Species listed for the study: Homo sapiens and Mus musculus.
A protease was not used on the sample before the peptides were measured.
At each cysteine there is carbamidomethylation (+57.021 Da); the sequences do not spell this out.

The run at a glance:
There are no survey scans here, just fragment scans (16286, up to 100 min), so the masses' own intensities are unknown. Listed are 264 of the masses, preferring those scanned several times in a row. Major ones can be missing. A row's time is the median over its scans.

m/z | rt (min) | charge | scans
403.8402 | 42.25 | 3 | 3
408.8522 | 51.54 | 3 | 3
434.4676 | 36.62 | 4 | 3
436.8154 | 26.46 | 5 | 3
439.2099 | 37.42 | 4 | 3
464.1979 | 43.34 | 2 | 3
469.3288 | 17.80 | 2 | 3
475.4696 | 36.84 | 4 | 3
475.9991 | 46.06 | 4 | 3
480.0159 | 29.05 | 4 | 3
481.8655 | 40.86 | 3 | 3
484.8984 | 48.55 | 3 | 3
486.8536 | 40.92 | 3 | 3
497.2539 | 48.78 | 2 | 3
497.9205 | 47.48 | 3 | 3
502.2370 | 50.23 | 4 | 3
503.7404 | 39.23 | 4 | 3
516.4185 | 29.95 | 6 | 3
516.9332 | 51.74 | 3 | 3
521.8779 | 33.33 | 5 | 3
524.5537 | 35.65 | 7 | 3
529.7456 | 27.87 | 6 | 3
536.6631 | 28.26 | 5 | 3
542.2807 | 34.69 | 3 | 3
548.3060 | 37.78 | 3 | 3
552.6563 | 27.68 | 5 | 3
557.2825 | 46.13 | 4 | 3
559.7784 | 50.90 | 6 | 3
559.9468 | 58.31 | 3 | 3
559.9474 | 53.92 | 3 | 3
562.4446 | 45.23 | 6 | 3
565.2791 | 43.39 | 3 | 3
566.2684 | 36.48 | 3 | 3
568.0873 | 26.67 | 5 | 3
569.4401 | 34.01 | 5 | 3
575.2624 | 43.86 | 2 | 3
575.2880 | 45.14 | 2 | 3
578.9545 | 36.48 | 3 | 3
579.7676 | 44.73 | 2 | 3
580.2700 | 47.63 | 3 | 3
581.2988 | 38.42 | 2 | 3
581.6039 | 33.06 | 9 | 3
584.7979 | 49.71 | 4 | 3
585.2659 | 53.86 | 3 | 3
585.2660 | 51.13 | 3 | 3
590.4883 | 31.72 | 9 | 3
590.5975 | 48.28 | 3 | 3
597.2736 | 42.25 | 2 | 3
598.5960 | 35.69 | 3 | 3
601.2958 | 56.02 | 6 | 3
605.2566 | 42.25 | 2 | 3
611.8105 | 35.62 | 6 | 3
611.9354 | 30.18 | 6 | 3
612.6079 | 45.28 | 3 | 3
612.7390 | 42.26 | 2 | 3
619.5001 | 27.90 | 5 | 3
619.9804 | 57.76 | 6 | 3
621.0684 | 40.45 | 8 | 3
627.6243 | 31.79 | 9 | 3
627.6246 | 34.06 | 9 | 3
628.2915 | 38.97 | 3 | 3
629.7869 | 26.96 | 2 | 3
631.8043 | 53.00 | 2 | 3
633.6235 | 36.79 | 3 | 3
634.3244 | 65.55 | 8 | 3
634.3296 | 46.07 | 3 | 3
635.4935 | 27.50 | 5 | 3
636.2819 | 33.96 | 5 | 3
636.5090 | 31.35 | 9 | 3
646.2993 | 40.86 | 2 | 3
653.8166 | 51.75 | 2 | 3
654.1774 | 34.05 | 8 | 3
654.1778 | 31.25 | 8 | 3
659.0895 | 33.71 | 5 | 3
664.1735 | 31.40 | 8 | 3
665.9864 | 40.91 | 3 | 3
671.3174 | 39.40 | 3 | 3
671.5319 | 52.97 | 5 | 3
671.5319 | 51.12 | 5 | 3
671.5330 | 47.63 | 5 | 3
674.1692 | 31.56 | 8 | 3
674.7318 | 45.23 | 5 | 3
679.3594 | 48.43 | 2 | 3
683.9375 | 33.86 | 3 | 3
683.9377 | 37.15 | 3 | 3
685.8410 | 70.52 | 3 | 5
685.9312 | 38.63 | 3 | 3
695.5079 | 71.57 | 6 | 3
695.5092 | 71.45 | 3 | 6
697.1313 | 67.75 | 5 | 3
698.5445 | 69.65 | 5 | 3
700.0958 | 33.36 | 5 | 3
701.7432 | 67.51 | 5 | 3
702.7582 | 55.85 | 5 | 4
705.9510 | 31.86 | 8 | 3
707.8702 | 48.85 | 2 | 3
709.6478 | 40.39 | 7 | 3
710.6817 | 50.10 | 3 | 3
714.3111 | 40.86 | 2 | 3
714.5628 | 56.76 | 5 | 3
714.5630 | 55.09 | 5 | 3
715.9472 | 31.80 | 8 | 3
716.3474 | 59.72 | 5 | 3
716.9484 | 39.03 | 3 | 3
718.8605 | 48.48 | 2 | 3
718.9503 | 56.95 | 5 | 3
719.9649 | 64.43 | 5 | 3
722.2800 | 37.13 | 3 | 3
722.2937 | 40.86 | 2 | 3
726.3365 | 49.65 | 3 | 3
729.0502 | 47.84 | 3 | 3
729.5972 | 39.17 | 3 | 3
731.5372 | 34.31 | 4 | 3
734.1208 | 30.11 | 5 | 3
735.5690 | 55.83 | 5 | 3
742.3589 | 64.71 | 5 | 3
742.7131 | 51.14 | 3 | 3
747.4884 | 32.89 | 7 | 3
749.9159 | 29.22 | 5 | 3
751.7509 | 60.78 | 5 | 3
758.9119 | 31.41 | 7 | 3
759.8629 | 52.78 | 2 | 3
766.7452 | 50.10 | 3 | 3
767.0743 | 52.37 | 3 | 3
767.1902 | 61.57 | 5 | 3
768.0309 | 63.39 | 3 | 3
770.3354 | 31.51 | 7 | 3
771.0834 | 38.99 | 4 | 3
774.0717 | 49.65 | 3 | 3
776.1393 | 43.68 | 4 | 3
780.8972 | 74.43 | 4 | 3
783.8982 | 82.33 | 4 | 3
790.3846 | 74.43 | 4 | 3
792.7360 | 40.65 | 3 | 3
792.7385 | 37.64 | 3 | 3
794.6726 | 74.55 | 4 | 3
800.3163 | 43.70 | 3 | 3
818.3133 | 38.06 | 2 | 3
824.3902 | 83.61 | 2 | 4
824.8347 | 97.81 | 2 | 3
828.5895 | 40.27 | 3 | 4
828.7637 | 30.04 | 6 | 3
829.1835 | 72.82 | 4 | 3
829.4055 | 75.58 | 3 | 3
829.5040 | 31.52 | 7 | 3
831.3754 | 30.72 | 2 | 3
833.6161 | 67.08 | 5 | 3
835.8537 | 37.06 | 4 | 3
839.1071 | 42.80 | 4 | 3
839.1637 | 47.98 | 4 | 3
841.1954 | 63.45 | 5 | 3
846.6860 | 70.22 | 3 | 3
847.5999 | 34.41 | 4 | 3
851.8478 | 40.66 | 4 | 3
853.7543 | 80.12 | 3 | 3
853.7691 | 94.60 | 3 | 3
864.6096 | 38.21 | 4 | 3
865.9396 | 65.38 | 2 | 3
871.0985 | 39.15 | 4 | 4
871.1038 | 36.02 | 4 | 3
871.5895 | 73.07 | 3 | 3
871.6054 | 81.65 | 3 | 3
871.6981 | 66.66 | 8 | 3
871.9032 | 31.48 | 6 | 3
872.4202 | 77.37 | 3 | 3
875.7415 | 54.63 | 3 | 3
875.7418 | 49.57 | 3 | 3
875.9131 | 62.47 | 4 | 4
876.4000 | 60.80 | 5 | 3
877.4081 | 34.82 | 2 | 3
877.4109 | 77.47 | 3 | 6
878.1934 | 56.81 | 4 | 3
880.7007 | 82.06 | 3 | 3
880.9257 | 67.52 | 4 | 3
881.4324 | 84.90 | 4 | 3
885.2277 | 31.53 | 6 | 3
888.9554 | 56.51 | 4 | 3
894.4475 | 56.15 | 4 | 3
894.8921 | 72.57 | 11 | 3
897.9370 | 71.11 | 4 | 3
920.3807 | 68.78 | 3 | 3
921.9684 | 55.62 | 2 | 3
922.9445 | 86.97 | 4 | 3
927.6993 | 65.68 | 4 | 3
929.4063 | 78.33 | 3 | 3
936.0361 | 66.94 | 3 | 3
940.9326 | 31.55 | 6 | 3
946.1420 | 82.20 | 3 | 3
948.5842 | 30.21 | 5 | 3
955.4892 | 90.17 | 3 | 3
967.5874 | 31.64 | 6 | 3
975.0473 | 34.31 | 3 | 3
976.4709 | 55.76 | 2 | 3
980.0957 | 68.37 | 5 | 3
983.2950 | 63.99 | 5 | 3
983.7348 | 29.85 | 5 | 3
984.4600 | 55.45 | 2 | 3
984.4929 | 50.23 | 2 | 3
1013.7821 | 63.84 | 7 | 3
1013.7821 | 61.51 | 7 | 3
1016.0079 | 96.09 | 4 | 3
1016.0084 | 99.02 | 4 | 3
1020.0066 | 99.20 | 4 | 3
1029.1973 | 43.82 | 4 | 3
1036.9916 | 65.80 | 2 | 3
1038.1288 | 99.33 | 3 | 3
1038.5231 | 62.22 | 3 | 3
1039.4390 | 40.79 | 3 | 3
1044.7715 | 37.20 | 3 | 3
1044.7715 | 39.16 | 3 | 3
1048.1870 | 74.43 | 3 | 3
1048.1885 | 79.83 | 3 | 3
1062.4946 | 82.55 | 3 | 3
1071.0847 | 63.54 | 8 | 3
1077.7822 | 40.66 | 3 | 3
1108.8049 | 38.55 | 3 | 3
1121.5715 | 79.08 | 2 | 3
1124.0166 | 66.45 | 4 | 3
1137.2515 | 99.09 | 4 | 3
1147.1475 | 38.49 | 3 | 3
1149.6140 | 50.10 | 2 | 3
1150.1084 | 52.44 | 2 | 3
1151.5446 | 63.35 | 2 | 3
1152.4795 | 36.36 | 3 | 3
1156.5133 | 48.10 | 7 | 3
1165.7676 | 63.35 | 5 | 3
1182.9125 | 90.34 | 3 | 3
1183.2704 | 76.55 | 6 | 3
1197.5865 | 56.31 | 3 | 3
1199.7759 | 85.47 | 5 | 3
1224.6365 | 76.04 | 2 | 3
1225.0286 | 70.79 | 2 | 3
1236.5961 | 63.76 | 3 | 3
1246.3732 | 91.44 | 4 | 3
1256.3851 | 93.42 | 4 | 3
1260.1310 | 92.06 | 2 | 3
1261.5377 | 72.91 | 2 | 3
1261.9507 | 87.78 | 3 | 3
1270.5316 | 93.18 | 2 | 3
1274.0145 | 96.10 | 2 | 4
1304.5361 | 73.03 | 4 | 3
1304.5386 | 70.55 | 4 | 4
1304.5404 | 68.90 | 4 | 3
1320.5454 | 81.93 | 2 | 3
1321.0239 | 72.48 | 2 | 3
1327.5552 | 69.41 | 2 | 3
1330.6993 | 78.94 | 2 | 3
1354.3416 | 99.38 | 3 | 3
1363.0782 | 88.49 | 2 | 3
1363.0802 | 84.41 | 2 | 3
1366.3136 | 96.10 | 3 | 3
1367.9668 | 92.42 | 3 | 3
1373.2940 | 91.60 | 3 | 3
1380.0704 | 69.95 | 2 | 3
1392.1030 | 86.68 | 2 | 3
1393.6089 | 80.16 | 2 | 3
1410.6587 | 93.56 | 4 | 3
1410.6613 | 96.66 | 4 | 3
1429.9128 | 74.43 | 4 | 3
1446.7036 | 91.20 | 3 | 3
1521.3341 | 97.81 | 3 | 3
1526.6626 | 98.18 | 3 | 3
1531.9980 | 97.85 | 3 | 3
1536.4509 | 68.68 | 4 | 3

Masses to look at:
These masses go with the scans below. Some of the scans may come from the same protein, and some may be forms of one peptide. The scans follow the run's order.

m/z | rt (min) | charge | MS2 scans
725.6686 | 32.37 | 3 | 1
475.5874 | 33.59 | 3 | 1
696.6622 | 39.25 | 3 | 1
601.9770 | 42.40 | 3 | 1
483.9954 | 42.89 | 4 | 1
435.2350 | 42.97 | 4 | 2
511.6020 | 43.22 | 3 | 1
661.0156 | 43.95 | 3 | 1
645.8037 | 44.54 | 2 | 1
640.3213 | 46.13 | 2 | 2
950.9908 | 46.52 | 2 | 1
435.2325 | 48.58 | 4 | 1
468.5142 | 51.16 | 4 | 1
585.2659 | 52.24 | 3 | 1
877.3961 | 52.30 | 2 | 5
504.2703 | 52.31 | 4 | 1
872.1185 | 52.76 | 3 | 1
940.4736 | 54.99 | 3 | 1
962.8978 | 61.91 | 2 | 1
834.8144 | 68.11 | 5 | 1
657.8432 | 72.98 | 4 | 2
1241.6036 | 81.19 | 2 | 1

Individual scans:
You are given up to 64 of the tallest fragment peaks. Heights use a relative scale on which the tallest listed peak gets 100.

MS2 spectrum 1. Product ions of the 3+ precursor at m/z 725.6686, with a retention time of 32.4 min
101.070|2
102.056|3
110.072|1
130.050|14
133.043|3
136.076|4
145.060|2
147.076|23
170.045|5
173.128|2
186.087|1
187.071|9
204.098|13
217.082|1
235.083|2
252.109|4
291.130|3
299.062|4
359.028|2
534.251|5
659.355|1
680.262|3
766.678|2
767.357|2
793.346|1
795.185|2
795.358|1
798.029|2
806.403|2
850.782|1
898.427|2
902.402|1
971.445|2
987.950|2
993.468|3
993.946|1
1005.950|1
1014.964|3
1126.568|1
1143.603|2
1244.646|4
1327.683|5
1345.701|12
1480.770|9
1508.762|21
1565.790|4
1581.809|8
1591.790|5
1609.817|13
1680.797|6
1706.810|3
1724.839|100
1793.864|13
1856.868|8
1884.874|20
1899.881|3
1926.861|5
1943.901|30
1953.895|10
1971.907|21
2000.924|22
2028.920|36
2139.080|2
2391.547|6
Top candidate: TVTQRRGNMVTTYTDCSGQ
Reliability: secure
Not ruled out: n/a
From: DnaJ homolog subfamily B member 9 (Dnajb9, Q9QYI6, Mus musculus)
Peak labels: 1724.839 -> b15 | 2028.920 -> b18 | 1943.901 -> a17 | 147.076 -> y1 | 2000.924 -> a18 | 1971.907 -> b17 | 1508.762 -> b13 | 1884.874 -> b16 | 130.050 -> y1-17 | 204.098 -> y2 | 1609.817 -> b14 | 1345.701 -> b12 | 1953.895 -> b17-18 | 187.071 -> y2-17 | 1480.770 -> a13 | 1856.868 -> a16 | 1581.809 -> a14 | 1327.683 -> b12-18 | 1591.790 -> b14-18 | 1244.646 -> b11 | 136.076 -> imm(Y) | 291.130 -> y3 | 1014.964 -> b18^2 | 133.043 -> imm(C(cam)) | 1143.603 -> b10 | 987.950 -> y17^2 | 101.070 -> imm(Q) | 173.128 -> a2 | 145.060 -> SG internal | 186.087 -> y2-18 | 1005.950 -> b18-18^2 | 217.082 -> TD internal | 1126.568 -> b10-17

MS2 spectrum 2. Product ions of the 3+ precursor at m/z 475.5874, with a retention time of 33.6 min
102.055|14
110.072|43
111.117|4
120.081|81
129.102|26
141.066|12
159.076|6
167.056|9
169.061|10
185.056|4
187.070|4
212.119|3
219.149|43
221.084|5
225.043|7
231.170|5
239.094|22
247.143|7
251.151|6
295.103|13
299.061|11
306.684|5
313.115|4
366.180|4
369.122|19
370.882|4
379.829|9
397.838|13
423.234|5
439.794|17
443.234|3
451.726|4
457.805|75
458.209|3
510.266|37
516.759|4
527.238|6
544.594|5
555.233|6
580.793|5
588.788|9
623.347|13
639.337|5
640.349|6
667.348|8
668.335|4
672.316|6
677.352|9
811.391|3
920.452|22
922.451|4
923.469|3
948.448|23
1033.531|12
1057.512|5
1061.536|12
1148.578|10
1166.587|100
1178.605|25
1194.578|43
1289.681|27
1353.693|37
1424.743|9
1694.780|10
Top candidate: FVKQHLCGSHLV
Reliability: secure
Not ruled out: n/a
From: Insulin-2 (Ins2, P01326, Mus musculus)
Peak labels: 1166.587 -> a10 | 120.081 -> imm(F) | 1194.578 -> b10 | 110.072 -> imm(H) | 219.149 -> a2 | 1178.605 -> y10 | 1424.743 -> p | 588.788 -> b10-18^2 | 247.143 -> b2 | 640.349 -> b5 | 672.316 -> y6 | 639.337 -> y11^2 | 580.793 -> y10-18^2 | 231.170 -> y2 | 1057.512 -> b9 | 516.759 -> y9-18^2 | 922.451 -> y8

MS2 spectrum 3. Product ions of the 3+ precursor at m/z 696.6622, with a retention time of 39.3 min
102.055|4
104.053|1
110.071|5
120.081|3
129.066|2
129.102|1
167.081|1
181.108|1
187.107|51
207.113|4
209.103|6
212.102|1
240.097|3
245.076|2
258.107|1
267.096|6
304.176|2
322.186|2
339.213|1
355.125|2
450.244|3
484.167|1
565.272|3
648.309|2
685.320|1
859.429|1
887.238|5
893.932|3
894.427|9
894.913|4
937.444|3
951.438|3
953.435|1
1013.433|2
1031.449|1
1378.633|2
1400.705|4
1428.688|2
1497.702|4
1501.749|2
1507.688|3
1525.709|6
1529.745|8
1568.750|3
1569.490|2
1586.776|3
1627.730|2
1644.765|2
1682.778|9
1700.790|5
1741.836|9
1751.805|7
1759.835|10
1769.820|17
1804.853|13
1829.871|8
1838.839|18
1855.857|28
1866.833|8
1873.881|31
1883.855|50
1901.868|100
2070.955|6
Top candidate: EQDEMRLELQRSANSNPA
Reliability: probable
Not ruled out: n/a
From: Somatostatin (Sst, P60041, Mus musculus)
Peak labels: 1901.868 -> b16 | 187.107 -> y2 | 1883.855 -> b16-18 | 1873.881 -> a16 | 1769.820 -> b15-18 | 1682.778 -> b14-18 | 894.427 -> b15^2 | 1700.790 -> b14 | 1497.702 -> b12-18 | 102.055 -> a1 | 951.438 -> b16^2 | 1568.750 -> b13-18 | 1586.776 -> b13 | 240.097 -> b2-18 | 245.076 -> DE internal | 1428.688 -> b11 | 1013.433 -> b8-18 | 355.125 -> b3-18 | 258.107 -> b2 | 104.053 -> imm(M) | 1031.449 -> b8 | 484.167 -> b4-18 | 212.102 -> NP internal

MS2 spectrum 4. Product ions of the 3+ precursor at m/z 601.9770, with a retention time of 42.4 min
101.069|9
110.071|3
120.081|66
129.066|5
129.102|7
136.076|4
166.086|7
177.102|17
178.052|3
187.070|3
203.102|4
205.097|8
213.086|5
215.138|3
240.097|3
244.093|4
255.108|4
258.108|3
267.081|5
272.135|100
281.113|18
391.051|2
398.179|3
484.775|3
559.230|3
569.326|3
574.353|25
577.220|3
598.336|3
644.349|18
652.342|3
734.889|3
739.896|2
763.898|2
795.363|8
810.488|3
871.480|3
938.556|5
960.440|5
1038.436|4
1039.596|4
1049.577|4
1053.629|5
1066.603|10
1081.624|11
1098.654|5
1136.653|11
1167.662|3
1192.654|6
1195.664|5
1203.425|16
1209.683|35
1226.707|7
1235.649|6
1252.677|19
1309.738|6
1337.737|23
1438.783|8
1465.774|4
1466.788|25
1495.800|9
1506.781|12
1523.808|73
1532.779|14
Top candidate: RDPRIKMALQQEGFD
Reliability: secure
Not ruled out: n/a
From: Neuroendocrine convertase 2 (Pcsk2, P21661, Mus musculus)
Peak labels: 272.135 -> b2 | 1523.808 -> b13 | 120.081 -> imm(F) | 1209.683 -> b10 | 1466.788 -> b12 | 1337.737 -> b11 | 281.113 -> y2 | 177.102 -> GF-28 internal | 1532.779 -> y13 | 1506.781 -> b13-17 | 1081.624 -> b9 | 101.069 -> imm(Q) | 1438.783 -> a12 | 205.097 -> GF internal | 1192.654 -> b10-17 | 213.086 -> DP internal | 1053.629 -> a9 | 255.108 -> b2-17 | 240.097 -> QE-18 internal | 577.220 -> y5-18 | 258.108 -> QE internal | 187.070 -> EG internal | 484.775 -> b8^2

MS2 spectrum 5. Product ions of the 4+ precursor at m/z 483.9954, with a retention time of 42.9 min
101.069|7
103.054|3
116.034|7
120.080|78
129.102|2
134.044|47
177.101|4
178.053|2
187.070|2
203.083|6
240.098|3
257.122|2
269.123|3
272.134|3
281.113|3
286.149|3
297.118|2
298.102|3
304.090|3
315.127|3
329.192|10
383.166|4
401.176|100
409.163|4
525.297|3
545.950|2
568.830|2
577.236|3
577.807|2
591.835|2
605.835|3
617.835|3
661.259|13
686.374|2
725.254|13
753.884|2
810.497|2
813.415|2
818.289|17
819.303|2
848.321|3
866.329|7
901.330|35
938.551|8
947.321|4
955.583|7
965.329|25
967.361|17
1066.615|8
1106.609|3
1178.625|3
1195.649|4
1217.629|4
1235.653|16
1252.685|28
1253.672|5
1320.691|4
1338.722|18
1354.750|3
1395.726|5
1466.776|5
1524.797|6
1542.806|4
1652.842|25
Relative to scan 4, the neutral mass is about 129.04 Da heavier. Recurring here: that scan's y2. Shifted by that mass: scan 4's b2 to 401.176 (b3 here), b10 to 1338.722 (b11 here), b11 to 1466.776 (b12 here), b13 to 1652.842 (b14 here).
Top candidate: ERDPRIKMALQQEGFD
Reliability: probable
Not ruled out: n/a
From: Neuroendocrine convertase 2 (Pcsk2, P21661, Mus musculus)
Peak labels: 401.176 -> b3 | 120.080 -> imm(F) | 134.044 -> y1 | 1652.842 -> b14 | 1338.722 -> b11 | 116.034 -> y1-18 | 203.083 -> MA internal | 1466.776 -> b12 | 383.166 -> b3-18 | 281.113 -> y2 | 286.149 -> b2 | 605.835 -> b10^2 | 269.123 -> b2-17 | 315.127 -> QEG internal | 272.134 -> RD internal | 187.070 -> EG internal | 257.122 -> QQ internal | 297.118 -> QEG-18 internal

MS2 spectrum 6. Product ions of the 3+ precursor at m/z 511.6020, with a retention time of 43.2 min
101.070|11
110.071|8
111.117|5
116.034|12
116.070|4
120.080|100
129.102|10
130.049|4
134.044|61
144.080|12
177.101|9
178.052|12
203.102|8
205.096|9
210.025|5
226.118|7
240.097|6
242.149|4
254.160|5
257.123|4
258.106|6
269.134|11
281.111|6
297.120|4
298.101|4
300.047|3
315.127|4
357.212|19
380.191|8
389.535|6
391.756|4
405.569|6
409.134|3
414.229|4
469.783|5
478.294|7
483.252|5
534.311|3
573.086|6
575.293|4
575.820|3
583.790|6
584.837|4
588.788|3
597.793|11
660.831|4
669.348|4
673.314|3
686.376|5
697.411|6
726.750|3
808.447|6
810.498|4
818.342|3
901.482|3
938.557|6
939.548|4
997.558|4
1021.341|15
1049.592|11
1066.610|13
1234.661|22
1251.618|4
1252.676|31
Relative to scan 4, the neutral mass is about 271.12 Da lighter. Recurring here: scan 4's y2. Moved by the same mass: that scan's b9 to 810.498 (b7 here), b10 to 938.557 (b8 here), b11 to 1066.610 (b9 here), b13 to 1252.676 (b11 here).
Top candidate: PRIKMALQQEGFD
Reliability: secure
Not ruled out: n/a
From: Neuroendocrine convertase 2 (Pcsk2, P21661, Mus musculus)
Peak labels: 120.080 -> imm(F) | 134.044 -> y1 | 1252.676 -> b11 | 1234.661 -> b11-18 | 1066.610 -> b9 | 116.034 -> y1-18 | 1049.592 -> b9-17 | 101.070 -> imm(Q) | 205.096 -> GF internal | 177.101 -> GF-28 internal | 240.097 -> QE-18 internal | 697.411 -> b6 | 938.557 -> b8 | 281.111 -> y2 | 258.106 -> QE internal | 469.783 -> b8^2 | 254.160 -> b2 | 257.123 -> QQ internal | 810.498 -> b7 | 242.149 -> LQ internal | 297.120 -> QEG-18 internal | 315.127 -> QEG internal

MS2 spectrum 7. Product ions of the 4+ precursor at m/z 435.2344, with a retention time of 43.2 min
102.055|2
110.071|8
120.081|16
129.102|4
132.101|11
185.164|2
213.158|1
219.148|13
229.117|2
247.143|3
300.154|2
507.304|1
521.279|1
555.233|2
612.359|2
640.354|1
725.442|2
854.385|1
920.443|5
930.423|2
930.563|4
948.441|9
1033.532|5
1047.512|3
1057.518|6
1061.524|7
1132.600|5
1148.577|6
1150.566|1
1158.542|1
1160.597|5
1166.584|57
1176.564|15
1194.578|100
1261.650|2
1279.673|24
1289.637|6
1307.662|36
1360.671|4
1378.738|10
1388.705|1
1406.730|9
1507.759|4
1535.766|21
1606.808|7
Relative to scan 2, this peptide measures about 313.17 Da heavier. The peaks in common include that scan's b2, b5, b9 and b10.
Top candidate: FVKQHLCGSHLVEAL
Reliability: secure
Not ruled out: n/a
From: Insulin-2 (Ins2, P01326, Mus musculus)
Peak labels: 1194.578 -> b10 | 1166.584 -> a10 | 1307.662 -> b11 | 1279.673 -> a11 | 1535.766 -> b13 | 120.081 -> imm(F) | 1176.564 -> b10-18 | 219.148 -> a2 | 132.101 -> y1 | 1378.738 -> a12 | 1406.730 -> b12 | 110.071 -> imm(H) | 1606.808 -> b14 | 1057.518 -> b9 | 247.143 -> b2 | 300.154 -> VEA internal | 612.359 -> a5 | 229.117 -> VE internal | 102.055 -> imm(E) | 185.164 -> LV-28 internal | 640.354 -> b5 | 213.158 -> LV internal | 507.304 -> KQHL internal

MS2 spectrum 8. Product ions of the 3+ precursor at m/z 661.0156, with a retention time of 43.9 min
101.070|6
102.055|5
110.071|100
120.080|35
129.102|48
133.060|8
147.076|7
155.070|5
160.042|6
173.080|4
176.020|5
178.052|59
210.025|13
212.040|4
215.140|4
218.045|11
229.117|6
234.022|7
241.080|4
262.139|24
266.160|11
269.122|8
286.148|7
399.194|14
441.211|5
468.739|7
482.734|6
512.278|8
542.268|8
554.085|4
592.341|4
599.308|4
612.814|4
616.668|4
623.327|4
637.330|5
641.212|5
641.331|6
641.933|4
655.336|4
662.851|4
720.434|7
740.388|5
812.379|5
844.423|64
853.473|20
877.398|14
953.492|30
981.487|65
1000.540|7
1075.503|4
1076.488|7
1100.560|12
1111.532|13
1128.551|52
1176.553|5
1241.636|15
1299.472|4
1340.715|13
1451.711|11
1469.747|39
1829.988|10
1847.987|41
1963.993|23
Top candidate: ERPVFTNHFLVELHKD
Reliability: secure
Not ruled out: n/a
From: Neuroendocrine convertase 2 (Pcsk2, P21661, Mus musculus)
Peak labels: 110.071 -> imm(H) | 981.487 -> b8 | 844.423 -> b7 | 1128.551 -> b9 | 1847.987 -> b15 | 1469.747 -> b12 | 120.080 -> imm(F) | 953.492 -> a8 | 262.139 -> y2 | 853.473 -> y7 | 1241.636 -> b10 | 399.194 -> y3 | 1340.715 -> b11 | 1111.532 -> b9-17 | 1100.560 -> a9 | 266.160 -> HK internal | 1829.988 -> b15-18 | 269.122 -> b2-17 | 512.278 -> y4 | 286.148 -> b2 | 1000.540 -> y8 | 482.734 -> b8-17^2 | 229.117 -> VE internal | 641.331 -> y5 | 740.388 -> y6 | 102.055 -> a1 | 612.814 -> b10-17^2 | 655.336 -> p-17^3

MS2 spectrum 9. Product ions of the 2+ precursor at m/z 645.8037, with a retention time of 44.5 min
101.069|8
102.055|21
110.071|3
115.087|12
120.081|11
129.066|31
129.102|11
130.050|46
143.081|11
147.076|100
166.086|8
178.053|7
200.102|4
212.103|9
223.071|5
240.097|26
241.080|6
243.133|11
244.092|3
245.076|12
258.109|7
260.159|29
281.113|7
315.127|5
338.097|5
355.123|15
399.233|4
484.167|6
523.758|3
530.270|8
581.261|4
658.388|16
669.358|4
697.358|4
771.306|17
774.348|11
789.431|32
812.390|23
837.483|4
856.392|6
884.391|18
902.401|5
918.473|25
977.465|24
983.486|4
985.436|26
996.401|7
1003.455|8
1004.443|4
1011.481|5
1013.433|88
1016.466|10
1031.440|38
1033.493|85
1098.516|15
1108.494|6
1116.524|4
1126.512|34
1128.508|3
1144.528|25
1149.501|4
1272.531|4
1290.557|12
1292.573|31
Top candidate: EQDEMRLELQ
Reliability: secure
Not ruled out: n/a
From: Somatostatin (Sst, P60041, Mus musculus)
Peak labels: 147.076 -> y1 | 1013.433 -> b8-18 | 1033.493 -> y8 | 130.050 -> y1-17 | 1031.440 -> b8 | 1126.512 -> b9-18 | 789.431 -> y6 | 129.066 -> y1-18 | 260.159 -> y2 | 240.097 -> b2-18 | 1144.528 -> b9 | 918.473 -> y7 | 102.055 -> a1 | 884.391 -> b7-18 | 771.306 -> b6-18 | 658.388 -> y5 | 355.123 -> b3-18 | 245.076 -> DE internal | 243.133 -> y2-17 | 1016.466 -> y8-17 | 101.069 -> imm(Q) | 1003.455 -> a8 | 258.109 -> b2 | 484.167 -> b4-18 | 241.080 -> b2-17 | 902.401 -> b7 | 399.233 -> RLE internal | 244.092 -> QD internal

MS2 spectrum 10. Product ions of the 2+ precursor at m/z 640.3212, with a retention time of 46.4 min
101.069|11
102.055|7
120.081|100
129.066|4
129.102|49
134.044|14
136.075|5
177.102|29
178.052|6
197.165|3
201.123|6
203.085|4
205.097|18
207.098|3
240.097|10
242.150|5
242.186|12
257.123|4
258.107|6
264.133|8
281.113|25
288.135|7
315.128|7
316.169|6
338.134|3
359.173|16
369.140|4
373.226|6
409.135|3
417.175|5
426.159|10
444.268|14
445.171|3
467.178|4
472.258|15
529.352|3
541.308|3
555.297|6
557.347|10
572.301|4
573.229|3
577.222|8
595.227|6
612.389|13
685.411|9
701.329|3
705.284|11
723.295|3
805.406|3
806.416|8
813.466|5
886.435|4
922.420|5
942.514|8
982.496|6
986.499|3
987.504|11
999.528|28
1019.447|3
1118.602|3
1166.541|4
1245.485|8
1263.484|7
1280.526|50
Relative to scan 6, the neutral mass is about 253.16 Da lighter. The peaks in common include that scan's y1 and y2. Shifted by that mass: that scan's b7 to 557.347 (b5 here), b8 to 685.411 (b6 here), b9 to 813.466 (b7 here), b11 to 999.528 (b9 here).
Top candidate: IKMALQQEGFD
Reliability: secure
Not ruled out: n/a
From: Neuroendocrine convertase 2 (Pcsk2, P21661, Mus musculus)
Peak labels: 120.081 -> imm(F) | 177.102 -> GF-28 internal | 999.528 -> b9 | 281.113 -> y2 | 205.097 -> GF internal | 134.044 -> y1 | 444.268 -> b4 | 242.186 -> b2 | 705.284 -> y6-18 | 101.069 -> imm(Q) | 557.347 -> b5 | 240.097 -> QE-18 internal | 685.411 -> b6 | 577.222 -> y5-18 | 942.514 -> b8 | 315.128 -> QEG internal | 102.055 -> imm(E) | 595.227 -> y5 | 258.107 -> QE internal | 982.496 -> b9-17 | 316.169 -> MAL internal | 373.226 -> b3 | 813.466 -> b7 | 242.150 -> LQ internal | 257.123 -> QQ internal | 1166.541 -> y10 | 203.085 -> MA internal | 467.178 -> y4 | 723.295 -> y6 | 529.352 -> a5 | 338.134 -> y3

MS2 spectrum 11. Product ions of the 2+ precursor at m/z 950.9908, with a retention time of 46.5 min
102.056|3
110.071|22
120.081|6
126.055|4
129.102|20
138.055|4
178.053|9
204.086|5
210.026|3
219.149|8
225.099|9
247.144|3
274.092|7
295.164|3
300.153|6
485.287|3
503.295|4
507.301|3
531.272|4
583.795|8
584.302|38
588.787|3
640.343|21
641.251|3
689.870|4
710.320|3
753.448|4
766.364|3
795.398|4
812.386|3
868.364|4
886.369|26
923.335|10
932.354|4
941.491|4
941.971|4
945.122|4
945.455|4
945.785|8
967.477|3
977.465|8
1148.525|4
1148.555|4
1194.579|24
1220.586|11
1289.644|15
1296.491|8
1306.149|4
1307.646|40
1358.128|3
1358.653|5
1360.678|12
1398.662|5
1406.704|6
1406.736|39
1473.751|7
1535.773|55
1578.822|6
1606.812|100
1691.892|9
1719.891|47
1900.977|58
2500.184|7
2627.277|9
Compared with scan 7, this peptide measures about 163.06 Da heavier. The peaks in common include that scan's b2, b10, b11, b12, b13 and b14. Moved by the same mass: scan 7's y1 to 295.164 (y2 here).
Top candidate: FVKQHLCGSHLVEALY
Reliability: secure
Not ruled out: n/a
From: Insulin-2 (Ins2, P01326, Mus musculus)
Peak labels: 1606.812 -> b14 | 1900.977 -> p | 1535.773 -> b13 | 1719.891 -> b15 | 1307.646 -> b11 | 1406.736 -> b12 | 1194.579 -> b10 | 110.071 -> imm(H) | 1289.644 -> b11-18 | 225.099 -> SH internal | 1691.892 -> a15 | 219.149 -> a2 | 1578.822 -> a14 | 120.081 -> imm(F) | 300.153 -> VEA internal | 1398.662 -> y12 | 941.971 -> p-18^2 | 1148.555 -> y10 | 503.295 -> b4 | 753.448 -> b6 | 795.398 -> b14-17^2 | 485.287 -> b4-18 | 102.056 -> imm(E) | 247.144 -> b2 | 295.164 -> y2 | 588.787 -> b10-18^2 | 507.301 -> KQHL internal

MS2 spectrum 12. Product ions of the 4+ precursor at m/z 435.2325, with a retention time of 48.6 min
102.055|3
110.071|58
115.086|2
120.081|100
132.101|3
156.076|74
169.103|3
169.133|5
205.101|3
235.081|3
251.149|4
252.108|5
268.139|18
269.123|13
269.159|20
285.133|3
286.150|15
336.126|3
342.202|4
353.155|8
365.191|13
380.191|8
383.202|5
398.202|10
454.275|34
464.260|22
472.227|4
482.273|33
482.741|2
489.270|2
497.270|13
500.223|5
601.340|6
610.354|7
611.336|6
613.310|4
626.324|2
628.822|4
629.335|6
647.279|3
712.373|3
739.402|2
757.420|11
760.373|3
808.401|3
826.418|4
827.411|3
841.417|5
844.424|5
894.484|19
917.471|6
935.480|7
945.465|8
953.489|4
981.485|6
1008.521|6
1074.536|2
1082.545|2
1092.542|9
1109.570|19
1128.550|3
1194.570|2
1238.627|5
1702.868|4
Relative to scan 8, this peptide measures about 243.12 Da lighter. Recurring here: scan 8's b2, b7, b8 and b9. Moved by the same mass: that scan's y4 to 269.159 (y2 here), y5 to 398.202 (y3 here), y6 to 497.270 (y4 here), y7 to 610.354 (y5 here), y8 to 757.420 (y6 here).
Top candidate: ERPVFTNHFLVELH
Reliability: secure
Not ruled out: n/a
From: Neuroendocrine convertase 2 (Pcsk2, P21661, Mus musculus)
Peak labels: 120.081 -> imm(F) | 156.076 -> y1 | 110.071 -> imm(H) | 454.275 -> a4 | 482.273 -> b4 | 464.260 -> b4-18 | 269.159 -> y2 | 1109.570 -> y9 | 894.484 -> y7 | 268.139 -> b2-18 | 286.150 -> b2 | 365.191 -> b3-18 | 269.123 -> b2-17 | 497.270 -> y4 | 757.420 -> y6 | 398.202 -> y3 | 1092.542 -> y9-17 | 380.191 -> y3-18 | 353.155 -> TNH internal | 610.354 -> y5 | 981.485 -> b8 | 1008.521 -> y8 | 629.335 -> b5 | 601.340 -> a5 | 500.223 -> FTNH internal | 844.424 -> b7 | 1238.627 -> y10-18 | 383.202 -> b3 | 252.108 -> NH internal | 826.418 -> b7-18 | 342.202 -> LVE internal | 953.489 -> a8 | 628.822 -> y10^2 | 251.149 -> y2-18 | 285.133 -> HF internal | 712.373 -> b6-18 | 102.055 -> a1 | 1128.550 -> b9 | 489.270 -> FLVE internal | 739.402 -> y6-18

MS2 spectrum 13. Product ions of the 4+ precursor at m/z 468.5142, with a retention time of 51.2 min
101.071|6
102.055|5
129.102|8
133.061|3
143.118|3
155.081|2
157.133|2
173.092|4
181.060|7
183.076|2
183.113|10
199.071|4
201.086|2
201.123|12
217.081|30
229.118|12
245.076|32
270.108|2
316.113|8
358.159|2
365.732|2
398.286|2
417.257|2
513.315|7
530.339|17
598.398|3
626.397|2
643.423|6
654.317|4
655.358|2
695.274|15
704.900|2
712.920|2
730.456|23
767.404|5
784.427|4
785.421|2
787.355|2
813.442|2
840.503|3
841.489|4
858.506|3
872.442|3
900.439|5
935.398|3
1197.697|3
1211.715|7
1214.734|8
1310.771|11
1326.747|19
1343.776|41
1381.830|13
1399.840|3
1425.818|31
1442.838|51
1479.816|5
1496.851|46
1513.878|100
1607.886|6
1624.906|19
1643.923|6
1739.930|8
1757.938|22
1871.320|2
Top candidate: LDEAVERSLQSILRKN
Reliability: secure
Not ruled out: n/a
From: Neuroendocrine convertase 2 (Pcsk2, P21661, Mus musculus)
Peak labels: 1513.878 -> y13 | 1442.838 -> y12 | 1496.851 -> y13-17 | 1343.776 -> y11 | 245.076 -> DE internal | 1425.818 -> y12-17 | 217.081 -> DE-28 internal | 730.456 -> y6 | 1757.938 -> y15 | 1624.906 -> y14-18 | 1326.747 -> y11-17 | 530.339 -> y4 | 229.118 -> b2 | 201.123 -> a2 | 316.113 -> DEA internal | 1214.734 -> y10 | 1739.930 -> y15-18 | 513.315 -> y4-17 | 643.423 -> y5 | 101.071 -> imm(Q) | 102.055 -> imm(E) | 900.439 -> b8 | 841.489 -> y7-17 | 173.092 -> EA-28 internal | 1197.697 -> y10-17 | 133.061 -> y1 | 858.506 -> y7 | 872.442 -> a8 | 840.503 -> y7-18 | 813.442 -> y14-17^2 | 398.286 -> LRK internal | 183.076 -> EA-18 internal | 201.086 -> EA internal | 417.257 -> y3 | 358.159 -> b3 | 626.397 -> y5-17 | 365.732 -> y6^2 | 712.920 -> y12-18^2

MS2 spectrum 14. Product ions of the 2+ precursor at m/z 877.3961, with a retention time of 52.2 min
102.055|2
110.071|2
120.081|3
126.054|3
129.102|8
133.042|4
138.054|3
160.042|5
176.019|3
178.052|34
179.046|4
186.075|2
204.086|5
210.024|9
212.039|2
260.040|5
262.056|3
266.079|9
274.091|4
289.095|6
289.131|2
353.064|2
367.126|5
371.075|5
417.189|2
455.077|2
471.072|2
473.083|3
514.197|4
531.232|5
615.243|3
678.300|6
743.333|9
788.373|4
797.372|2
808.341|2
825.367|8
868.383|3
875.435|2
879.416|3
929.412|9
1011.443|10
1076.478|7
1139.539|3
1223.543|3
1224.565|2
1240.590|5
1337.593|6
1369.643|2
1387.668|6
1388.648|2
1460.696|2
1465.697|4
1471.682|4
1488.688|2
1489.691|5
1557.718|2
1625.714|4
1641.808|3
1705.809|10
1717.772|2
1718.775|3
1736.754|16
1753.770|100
Top candidate: AGCKNFFWKTFTSC
Reliability: secure
Not ruled out: n/a
From: Somatostatin (Sst, P60041, Mus musculus)
Peak labels: 1753.770 -> p | 1011.443 -> b8 | 929.412 -> y7 | 743.333 -> y6 | 266.079 -> y2 | 825.367 -> b7 | 1076.478 -> y8 | 289.095 -> b3 | 678.300 -> b6 | 1337.593 -> y10 | 1387.668 -> b11 | 367.126 -> y3 | 1240.590 -> b10 | 531.232 -> b5 | 1465.697 -> y11 | 514.197 -> y4 | 179.046 -> y1 | 788.373 -> b13^2 | 133.042 -> imm(C(cam)) | 1625.714 -> y12 | 1471.682 -> b12-17 | 1139.539 -> b9 | 1223.543 -> y9 | 868.383 -> p-18^2 | 615.243 -> y5 | 120.081 -> imm(F) | 1557.718 -> b13-18 | 808.341 -> b7-17 | 797.372 -> a7 | 1488.688 -> b12 | 1369.643 -> b11-18 | 417.189 -> b4

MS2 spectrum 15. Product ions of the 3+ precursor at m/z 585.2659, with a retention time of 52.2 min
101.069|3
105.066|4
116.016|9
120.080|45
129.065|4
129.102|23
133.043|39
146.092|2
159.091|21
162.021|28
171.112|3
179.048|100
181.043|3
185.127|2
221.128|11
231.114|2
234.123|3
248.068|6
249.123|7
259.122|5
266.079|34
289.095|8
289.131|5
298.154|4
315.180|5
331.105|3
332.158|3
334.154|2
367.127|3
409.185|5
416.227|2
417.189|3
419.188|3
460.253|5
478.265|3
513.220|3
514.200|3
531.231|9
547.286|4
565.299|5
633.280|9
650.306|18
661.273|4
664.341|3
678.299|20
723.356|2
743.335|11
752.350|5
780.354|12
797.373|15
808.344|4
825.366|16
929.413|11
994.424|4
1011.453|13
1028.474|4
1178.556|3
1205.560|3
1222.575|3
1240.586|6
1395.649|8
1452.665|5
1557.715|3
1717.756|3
Same neutral mass as scan 14, at another charge and at about the same time. Shared peaks include that scan's b7, b8, b10, y1, y2, y3, y6 and y7.
Top candidate: AGCKNFFWKTFTSC
Reliability: secure
Not ruled out: n/a
From: Somatostatin (Sst, P60041, Mus musculus)
Peak labels: 179.048 -> y1 | 120.080 -> imm(F) | 133.043 -> imm(C(cam)) | 266.079 -> y2 | 159.091 -> imm(W) | 678.299 -> b6 | 650.306 -> a6 | 825.366 -> b7 | 797.373 -> a7 | 1011.453 -> b8 | 221.128 -> TF-28 internal | 929.413 -> y7 | 743.335 -> y6 | 531.231 -> b5 | 289.095 -> b3 | 249.123 -> TF internal | 1240.586 -> b10 | 248.068 -> y2-18 | 315.180 -> WK internal | 289.131 -> CK internal | 409.185 -> NFF internal | 129.065 -> b2 | 661.273 -> b6-17 | 994.424 -> b8-17 | 808.344 -> b7-17 | 367.127 -> y3 | 1222.575 -> b10-18 | 1557.715 -> b13-18 | 478.265 -> KTFT internal | 101.069 -> a2 | 513.220 -> b5-18 | 417.189 -> b4 | 334.154 -> FW internal | 231.114 -> TF-18 internal | 416.227 -> WKT internal

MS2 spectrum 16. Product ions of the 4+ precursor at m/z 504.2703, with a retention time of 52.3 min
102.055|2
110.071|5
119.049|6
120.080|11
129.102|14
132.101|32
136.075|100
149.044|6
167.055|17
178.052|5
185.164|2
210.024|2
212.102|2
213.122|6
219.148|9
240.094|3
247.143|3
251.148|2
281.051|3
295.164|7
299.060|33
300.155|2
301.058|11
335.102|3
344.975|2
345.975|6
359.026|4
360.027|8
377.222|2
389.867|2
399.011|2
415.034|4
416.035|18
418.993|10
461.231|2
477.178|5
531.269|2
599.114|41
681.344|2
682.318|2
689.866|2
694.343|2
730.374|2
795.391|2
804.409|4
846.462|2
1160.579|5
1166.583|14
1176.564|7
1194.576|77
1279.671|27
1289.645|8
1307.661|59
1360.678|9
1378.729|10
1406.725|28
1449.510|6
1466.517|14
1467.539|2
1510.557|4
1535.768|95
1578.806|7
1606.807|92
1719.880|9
Against scan 11, this peptide measures about 113.09 Da heavier. Shared peaks include that scan's b2, b10, b11, b12, b13, b14 and b15.
Top candidate: FVKQHLCGSHLVEALYL
Reliability: secure
Not ruled out: n/a
From: Insulin-2 (Ins2, P01326, Mus musculus)
Peak labels: 136.075 -> imm(Y) | 1535.768 -> b13 | 1606.807 -> b14 | 1194.576 -> b10 | 1307.661 -> b11 | 132.101 -> y1 | 1406.725 -> b12 | 1279.671 -> a11 | 1166.583 -> a10 | 120.080 -> imm(F) | 1378.729 -> a12 | 219.148 -> a2 | 1719.880 -> b15 | 1289.645 -> b11-18 | 1578.806 -> a14 | 295.164 -> y2 | 1176.564 -> b10-18 | 110.071 -> imm(H) | 247.143 -> b2 | 300.155 -> VEA internal | 102.055 -> imm(E) | 377.222 -> b6^2 | 795.391 -> b14-17^2 | 251.148 -> HL internal

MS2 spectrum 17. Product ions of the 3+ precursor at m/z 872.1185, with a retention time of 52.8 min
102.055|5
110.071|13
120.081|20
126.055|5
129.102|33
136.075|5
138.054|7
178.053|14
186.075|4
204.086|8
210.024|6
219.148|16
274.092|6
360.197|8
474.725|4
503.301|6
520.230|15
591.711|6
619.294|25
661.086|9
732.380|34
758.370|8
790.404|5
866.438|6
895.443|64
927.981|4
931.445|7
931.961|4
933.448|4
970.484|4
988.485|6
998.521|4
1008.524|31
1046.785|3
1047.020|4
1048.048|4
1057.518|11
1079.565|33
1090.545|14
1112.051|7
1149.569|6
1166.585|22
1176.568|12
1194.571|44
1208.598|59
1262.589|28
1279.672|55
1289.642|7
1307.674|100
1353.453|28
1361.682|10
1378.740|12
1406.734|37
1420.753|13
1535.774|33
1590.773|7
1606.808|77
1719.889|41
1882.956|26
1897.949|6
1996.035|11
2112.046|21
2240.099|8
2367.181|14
Against scan 16, the neutral mass is about 600.28 Da heavier. Shared peaks include that scan's b10, b11, b12, b13, b14 and b15. Shifted by that mass: that scan's y1 to 732.380 (y6 here), y2 to 895.443 (y7 here).
Top candidate: FVKQHLCGSHLVEALYLVCGER-[-0.9840]
Reliability: secure
Not ruled out: n/a
From: Insulin-2 (Ins2, P01326, Mus musculus)
Peak labels: 1307.674 -> b11 | 1606.808 -> b14 | 895.443 -> y7 | 1208.598 -> y10 | 1279.672 -> a11 | 1194.571 -> b10 | 1719.889 -> b15 | 1406.734 -> b12 | 732.380 -> y6 | 1079.565 -> y9 | 1535.774 -> b13 | 1008.524 -> y8 | 1882.956 -> b16 | 619.294 -> y5 | 1166.585 -> a10 | 2112.046 -> y18 | 120.081 -> imm(F) | 219.148 -> a2 | 520.230 -> y4 | 110.071 -> imm(H) | 1420.753 -> y12 | 1378.740 -> a12 | 1176.568 -> b10-18 | 1057.518 -> b9 | 1996.035 -> b17 | 360.197 -> y3 | 2240.099 -> y19 | 1112.051 -> y19-17^2 | 931.445 -> y16^2 | 1289.642 -> b11-18 | 503.301 -> b4 | 866.438 -> p-17^3 | 102.055 -> imm(E) | 136.075 -> imm(Y) | 970.484 -> b8 | 998.521 -> b17^2 | 1048.048 -> b18^2

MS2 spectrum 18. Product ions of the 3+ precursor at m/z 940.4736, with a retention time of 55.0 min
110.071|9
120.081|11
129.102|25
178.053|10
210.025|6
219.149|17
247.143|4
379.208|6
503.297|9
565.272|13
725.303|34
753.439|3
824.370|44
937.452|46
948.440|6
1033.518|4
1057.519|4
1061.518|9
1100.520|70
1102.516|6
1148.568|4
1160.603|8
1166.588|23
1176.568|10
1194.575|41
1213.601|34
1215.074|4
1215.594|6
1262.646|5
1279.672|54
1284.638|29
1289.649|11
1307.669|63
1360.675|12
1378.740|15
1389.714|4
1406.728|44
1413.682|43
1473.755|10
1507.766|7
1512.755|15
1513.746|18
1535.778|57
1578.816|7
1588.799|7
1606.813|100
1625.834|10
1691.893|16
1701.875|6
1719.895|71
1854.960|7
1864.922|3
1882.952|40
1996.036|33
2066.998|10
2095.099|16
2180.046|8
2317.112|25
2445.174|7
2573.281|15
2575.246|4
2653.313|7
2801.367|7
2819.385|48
Relative to scan 16, this peptide measures about 805.35 Da heavier. Shared peaks include scan 16's b2, b10, b11, b12, b13, b14 and b15. Shifted by that mass: scan 16's y1 to 937.452 (y8 here), y2 to 1100.520 (y9 here).
Top candidate: FVKQHLCGSHLVEALYLVCGERGF
Reliability: secure
Not ruled out: n/a
From: Insulin-2 (Ins2, P01326, Mus musculus)
Peak labels: 1606.813 -> b14 | 1719.895 -> b15 | 1100.520 -> y9 | 1307.669 -> b11 | 1535.778 -> b13 | 1279.672 -> a11 | 937.452 -> y8 | 824.370 -> y7 | 1406.728 -> b12 | 1413.682 -> y12 | 1194.575 -> b10 | 1882.952 -> b16 | 1213.601 -> y10 | 725.303 -> y6 | 1996.036 -> b17 | 1284.638 -> y11 | 2317.112 -> y20 | 1166.588 -> a10 | 1513.746 -> y13+i | 219.149 -> a2 | 2095.099 -> b18 | 1691.893 -> a15 | 1378.740 -> a12 | 1512.755 -> y13 | 2573.281 -> y22 | 565.272 -> y5 | 120.081 -> imm(F) | 1289.649 -> b11-18 | 1176.568 -> b10-18 | 1625.834 -> y14 | 110.071 -> imm(H) | 503.297 -> b4 | 2180.046 -> y19 | 1854.960 -> a16 | 1578.816 -> a14 | 2445.174 -> y21 | 1588.799 -> b14-18 | 1701.875 -> b15-18 | 379.208 -> y3 | 247.143 -> b2 | 1057.519 -> b9 | 1389.714 -> b12-17 | 753.439 -> b6

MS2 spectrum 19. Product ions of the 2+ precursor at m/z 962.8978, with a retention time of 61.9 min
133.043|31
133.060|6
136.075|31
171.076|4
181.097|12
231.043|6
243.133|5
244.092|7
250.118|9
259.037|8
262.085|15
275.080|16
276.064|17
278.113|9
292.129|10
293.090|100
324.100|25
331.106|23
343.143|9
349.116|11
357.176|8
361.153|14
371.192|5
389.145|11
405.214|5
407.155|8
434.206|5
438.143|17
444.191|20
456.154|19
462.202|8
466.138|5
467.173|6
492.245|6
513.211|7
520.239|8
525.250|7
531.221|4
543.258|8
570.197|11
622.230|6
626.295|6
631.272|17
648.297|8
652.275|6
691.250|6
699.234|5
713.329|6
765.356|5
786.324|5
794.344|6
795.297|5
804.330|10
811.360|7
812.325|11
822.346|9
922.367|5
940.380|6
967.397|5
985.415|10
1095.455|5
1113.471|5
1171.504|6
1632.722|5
Top candidate: CTSICSLYQLENYCN
Reliability: secure
Not ruled out: n/a
From: Insulin-2 (Ins2, P01326, Mus musculus) (or a close relative)
Peak labels: 293.090 -> y2 | 136.075 -> imm(Y) | 133.043 -> a1 | 324.100 -> YC internal | 331.106 -> b3-18 | 444.191 -> b4-18 | 456.154 -> y3 | 276.064 -> y2-17 | 438.143 -> y3-18 | 275.080 -> y2-18 | 262.085 -> b2 | 361.153 -> SIC internal | 812.325 -> y6 | 389.145 -> ENY-18 internal | 349.116 -> b3 | 570.197 -> y4 | 804.330 -> b7-18 | 985.415 -> b8 | 292.129 -> YQ internal | 822.346 -> b7 | 343.143 -> SIC-18 internal | 250.118 -> NY-28 internal | 278.113 -> NY internal | 462.202 -> b4 | 357.176 -> LEN internal | 407.155 -> ENY internal | 520.239 -> LENY internal | 244.092 -> EN internal | 691.250 -> b6-18 | 133.060 -> y1 | 622.230 -> b5 | 492.245 -> SLYQ internal | 940.380 -> y7 | 1095.455 -> b9-18 | 699.234 -> y5 | 371.192 -> QLE internal | 967.397 -> b8-18 | 1113.471 -> b9 | 243.133 -> LE internal | 405.214 -> LYQ internal | 922.367 -> y7-18 | 795.297 -> y6-17 | 434.206 -> a4

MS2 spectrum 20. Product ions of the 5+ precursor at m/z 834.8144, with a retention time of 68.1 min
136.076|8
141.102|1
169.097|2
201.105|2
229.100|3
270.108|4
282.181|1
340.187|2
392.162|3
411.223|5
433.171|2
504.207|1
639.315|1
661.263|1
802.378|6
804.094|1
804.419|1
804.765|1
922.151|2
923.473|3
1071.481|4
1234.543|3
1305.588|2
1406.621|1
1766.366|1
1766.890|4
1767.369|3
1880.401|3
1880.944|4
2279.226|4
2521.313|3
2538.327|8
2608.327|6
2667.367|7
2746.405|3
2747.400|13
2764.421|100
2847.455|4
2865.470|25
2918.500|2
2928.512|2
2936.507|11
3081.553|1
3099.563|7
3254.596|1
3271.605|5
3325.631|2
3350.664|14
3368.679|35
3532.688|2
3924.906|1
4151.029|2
Top candidate: no reliable match

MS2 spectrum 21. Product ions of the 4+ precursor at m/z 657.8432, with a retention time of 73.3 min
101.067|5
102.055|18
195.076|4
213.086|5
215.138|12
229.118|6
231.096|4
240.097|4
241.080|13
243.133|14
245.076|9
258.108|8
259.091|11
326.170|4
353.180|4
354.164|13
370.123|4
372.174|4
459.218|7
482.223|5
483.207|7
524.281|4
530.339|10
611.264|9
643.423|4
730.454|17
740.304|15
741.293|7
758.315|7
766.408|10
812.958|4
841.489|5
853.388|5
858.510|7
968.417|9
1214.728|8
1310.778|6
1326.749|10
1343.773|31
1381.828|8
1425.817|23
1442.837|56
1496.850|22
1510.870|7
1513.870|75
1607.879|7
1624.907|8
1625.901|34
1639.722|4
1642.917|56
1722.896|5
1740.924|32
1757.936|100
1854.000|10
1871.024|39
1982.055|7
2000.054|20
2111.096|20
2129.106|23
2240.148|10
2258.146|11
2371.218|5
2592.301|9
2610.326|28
Against scan 13, this peptide measures about 757.32 Da heavier. The peaks in common include that scan's y5, y6, y7, y10, y11, y12, y13 and y15.
Top candidate: QELEEELDEAVERSLQSILRKN
Reliability: secure
Not ruled out: n/a
From: Neuroendocrine convertase 2 (Pcsk2, P21661, Mus musculus)
Peak labels: 1757.936 -> y15 | 1513.870 -> y13 | 1642.917 -> y14 | 1442.837 -> y12 | 1871.024 -> y16 | 1625.901 -> y14-17 | 1740.924 -> y15-17 | 1343.773 -> y11 | 1425.817 -> y12-17 | 2129.106 -> y18 | 1496.850 -> y13-17 | 2111.096 -> y18-18 | 2000.054 -> y17 | 102.055 -> imm(E) | 730.454 -> y6 | 740.304 -> b6-18 | 243.133 -> EL internal | 241.080 -> b2-17 | 354.164 -> b3-17 | 215.138 -> EL-28 internal | 2258.146 -> y19 | 259.091 -> EE internal | 2240.148 -> y19-18 | 530.339 -> y4 | 1854.000 -> y16-17 | 1326.749 -> y11-17 | 611.264 -> b5-18 | 245.076 -> DE internal | 968.417 -> b8-18 | 1214.728 -> y10 | 258.108 -> b2 | 1624.907 -> y14-18 | 758.315 -> b6 | 858.510 -> y7 | 483.207 -> b4-17 | 741.293 -> b6-17 | 1982.055 -> y17-18 | 229.118 -> LD internal | 853.388 -> b7-18 | 2371.218 -> y20 | 841.489 -> y7-17 | 482.223 -> b4-18 | 1639.722 -> b14-18 | 240.097 -> b2-18 | 643.423 -> y5 | 372.174 -> ELE internal | 812.958 -> y14-18^2 | 231.096 -> EE-28 internal | 353.180 -> b3-18

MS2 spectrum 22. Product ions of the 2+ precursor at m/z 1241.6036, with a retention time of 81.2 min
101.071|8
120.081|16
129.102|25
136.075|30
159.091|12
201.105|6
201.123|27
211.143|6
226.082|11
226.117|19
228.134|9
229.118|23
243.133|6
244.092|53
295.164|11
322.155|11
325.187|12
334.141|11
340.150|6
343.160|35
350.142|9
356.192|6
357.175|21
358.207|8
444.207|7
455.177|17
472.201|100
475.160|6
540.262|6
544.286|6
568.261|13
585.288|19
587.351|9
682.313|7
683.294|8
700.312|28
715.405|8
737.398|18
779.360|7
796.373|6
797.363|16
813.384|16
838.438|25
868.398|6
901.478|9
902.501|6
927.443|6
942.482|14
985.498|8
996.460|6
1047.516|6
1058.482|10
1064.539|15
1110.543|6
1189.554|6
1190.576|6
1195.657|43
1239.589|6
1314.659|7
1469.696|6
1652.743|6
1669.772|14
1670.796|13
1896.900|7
Top candidate: DINEIDINMNDPLFTKQWYL
Reliability: secure
Not ruled out: n/a
From: Neuroendocrine convertase 2 (Pcsk2, P21661, Mus musculus)
Peak labels: 472.201 -> b4 | 244.092 -> NE internal | 1195.657 -> y9 | 343.160 -> b3 | 136.075 -> imm(Y) | 700.312 -> b6 | 201.123 -> a2 | 838.438 -> y6 | 229.118 -> b2 | 357.175 -> INE internal | 585.288 -> b5 | 737.398 -> y5 | 455.177 -> b4-17 | 813.384 -> b7 | 120.081 -> imm(F) | 1669.772 -> y13 | 568.261 -> b5-17 | 159.091 -> imm(W) | 295.164 -> y2 | 226.082 -> NE-18 internal | 1058.482 -> b9 | 587.351 -> PLFTK internal | 228.134 -> IN internal | 683.294 -> b6-17 | 101.071 -> imm(Q) | 985.498 -> y7 | 358.207 -> TKQ internal | 444.207 -> a4 | 682.313 -> b6-18 | 475.160 -> NMND internal | 796.373 -> b7-17 | 544.286 -> TKQW internal | 211.143 -> PL internal | 927.443 -> b8 | 243.133 -> EI internal

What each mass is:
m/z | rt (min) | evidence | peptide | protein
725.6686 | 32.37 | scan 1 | TVTQRRGNMVTTYTDCSGQ | Dnajb9
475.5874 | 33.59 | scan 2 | FVKQHLCGSHLV | Ins2
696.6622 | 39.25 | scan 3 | EQDEMRLELQRSANSNPA | Sst
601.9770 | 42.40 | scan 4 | RDPRIKMALQQEGFD | Pcsk2
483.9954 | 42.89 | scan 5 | ERDPRIKMALQQEGFD | Pcsk2
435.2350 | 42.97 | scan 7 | FVKQHLCGSHLVEAL | Ins2
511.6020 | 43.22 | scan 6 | PRIKMALQQEGFD | Pcsk2
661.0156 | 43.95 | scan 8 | ERPVFTNHFLVELHKD | Pcsk2
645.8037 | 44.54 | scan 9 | EQDEMRLELQ | Sst
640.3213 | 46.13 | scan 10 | IKMALQQEGFD | Pcsk2
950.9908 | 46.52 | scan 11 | FVKQHLCGSHLVEALY | Ins2
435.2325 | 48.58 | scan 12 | ERPVFTNHFLVELH | Pcsk2
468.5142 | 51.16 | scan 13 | LDEAVERSLQSILRKN | Pcsk2
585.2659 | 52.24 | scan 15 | AGCKNFFWKTFTSC | Sst
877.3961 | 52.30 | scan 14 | AGCKNFFWKTFTSC | Sst
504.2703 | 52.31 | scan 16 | FVKQHLCGSHLVEALYL | Ins2
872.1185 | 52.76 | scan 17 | FVKQHLCGSHLVEALYLVCGER-[-0.9840] | Ins2
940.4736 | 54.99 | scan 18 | FVKQHLCGSHLVEALYLVCGERGF | Ins2
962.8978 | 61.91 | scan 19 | CTSICSLYQLENYCN | Ins2 (or a close relative)
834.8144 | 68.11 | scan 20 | unassigned | -
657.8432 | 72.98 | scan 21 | QELEEELDEAVERSLQSILRKN | Pcsk2
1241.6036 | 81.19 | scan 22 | DINEIDINMNDPLFTKQWYL | Pcsk2

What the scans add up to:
- Scans 2, 7, 11, 16, 17, 18 and 19: 7 peptides of Insulin-2 (Ins2, P01326, Mus musculus). These scans cover residues 25-48 and 96-110 of its 110 residues. 1 of the peptides could also come from a close relative.
- Scans 3, 9, 14 and 15: 3 peptides of Somatostatin (Sst, P60041, Mus musculus). These scans cover residues 78-95 and 103-116 of its 116 residues.
- Scans 4, 5, 6, 8, 10, 12, 13, 21 and 22: 9 peptides of Neuroendocrine convertase 2 (Pcsk2, P21661, Mus musculus). These scans cover residues 25-40, 89-104, 112-131 and 616-637 of its 637 residues.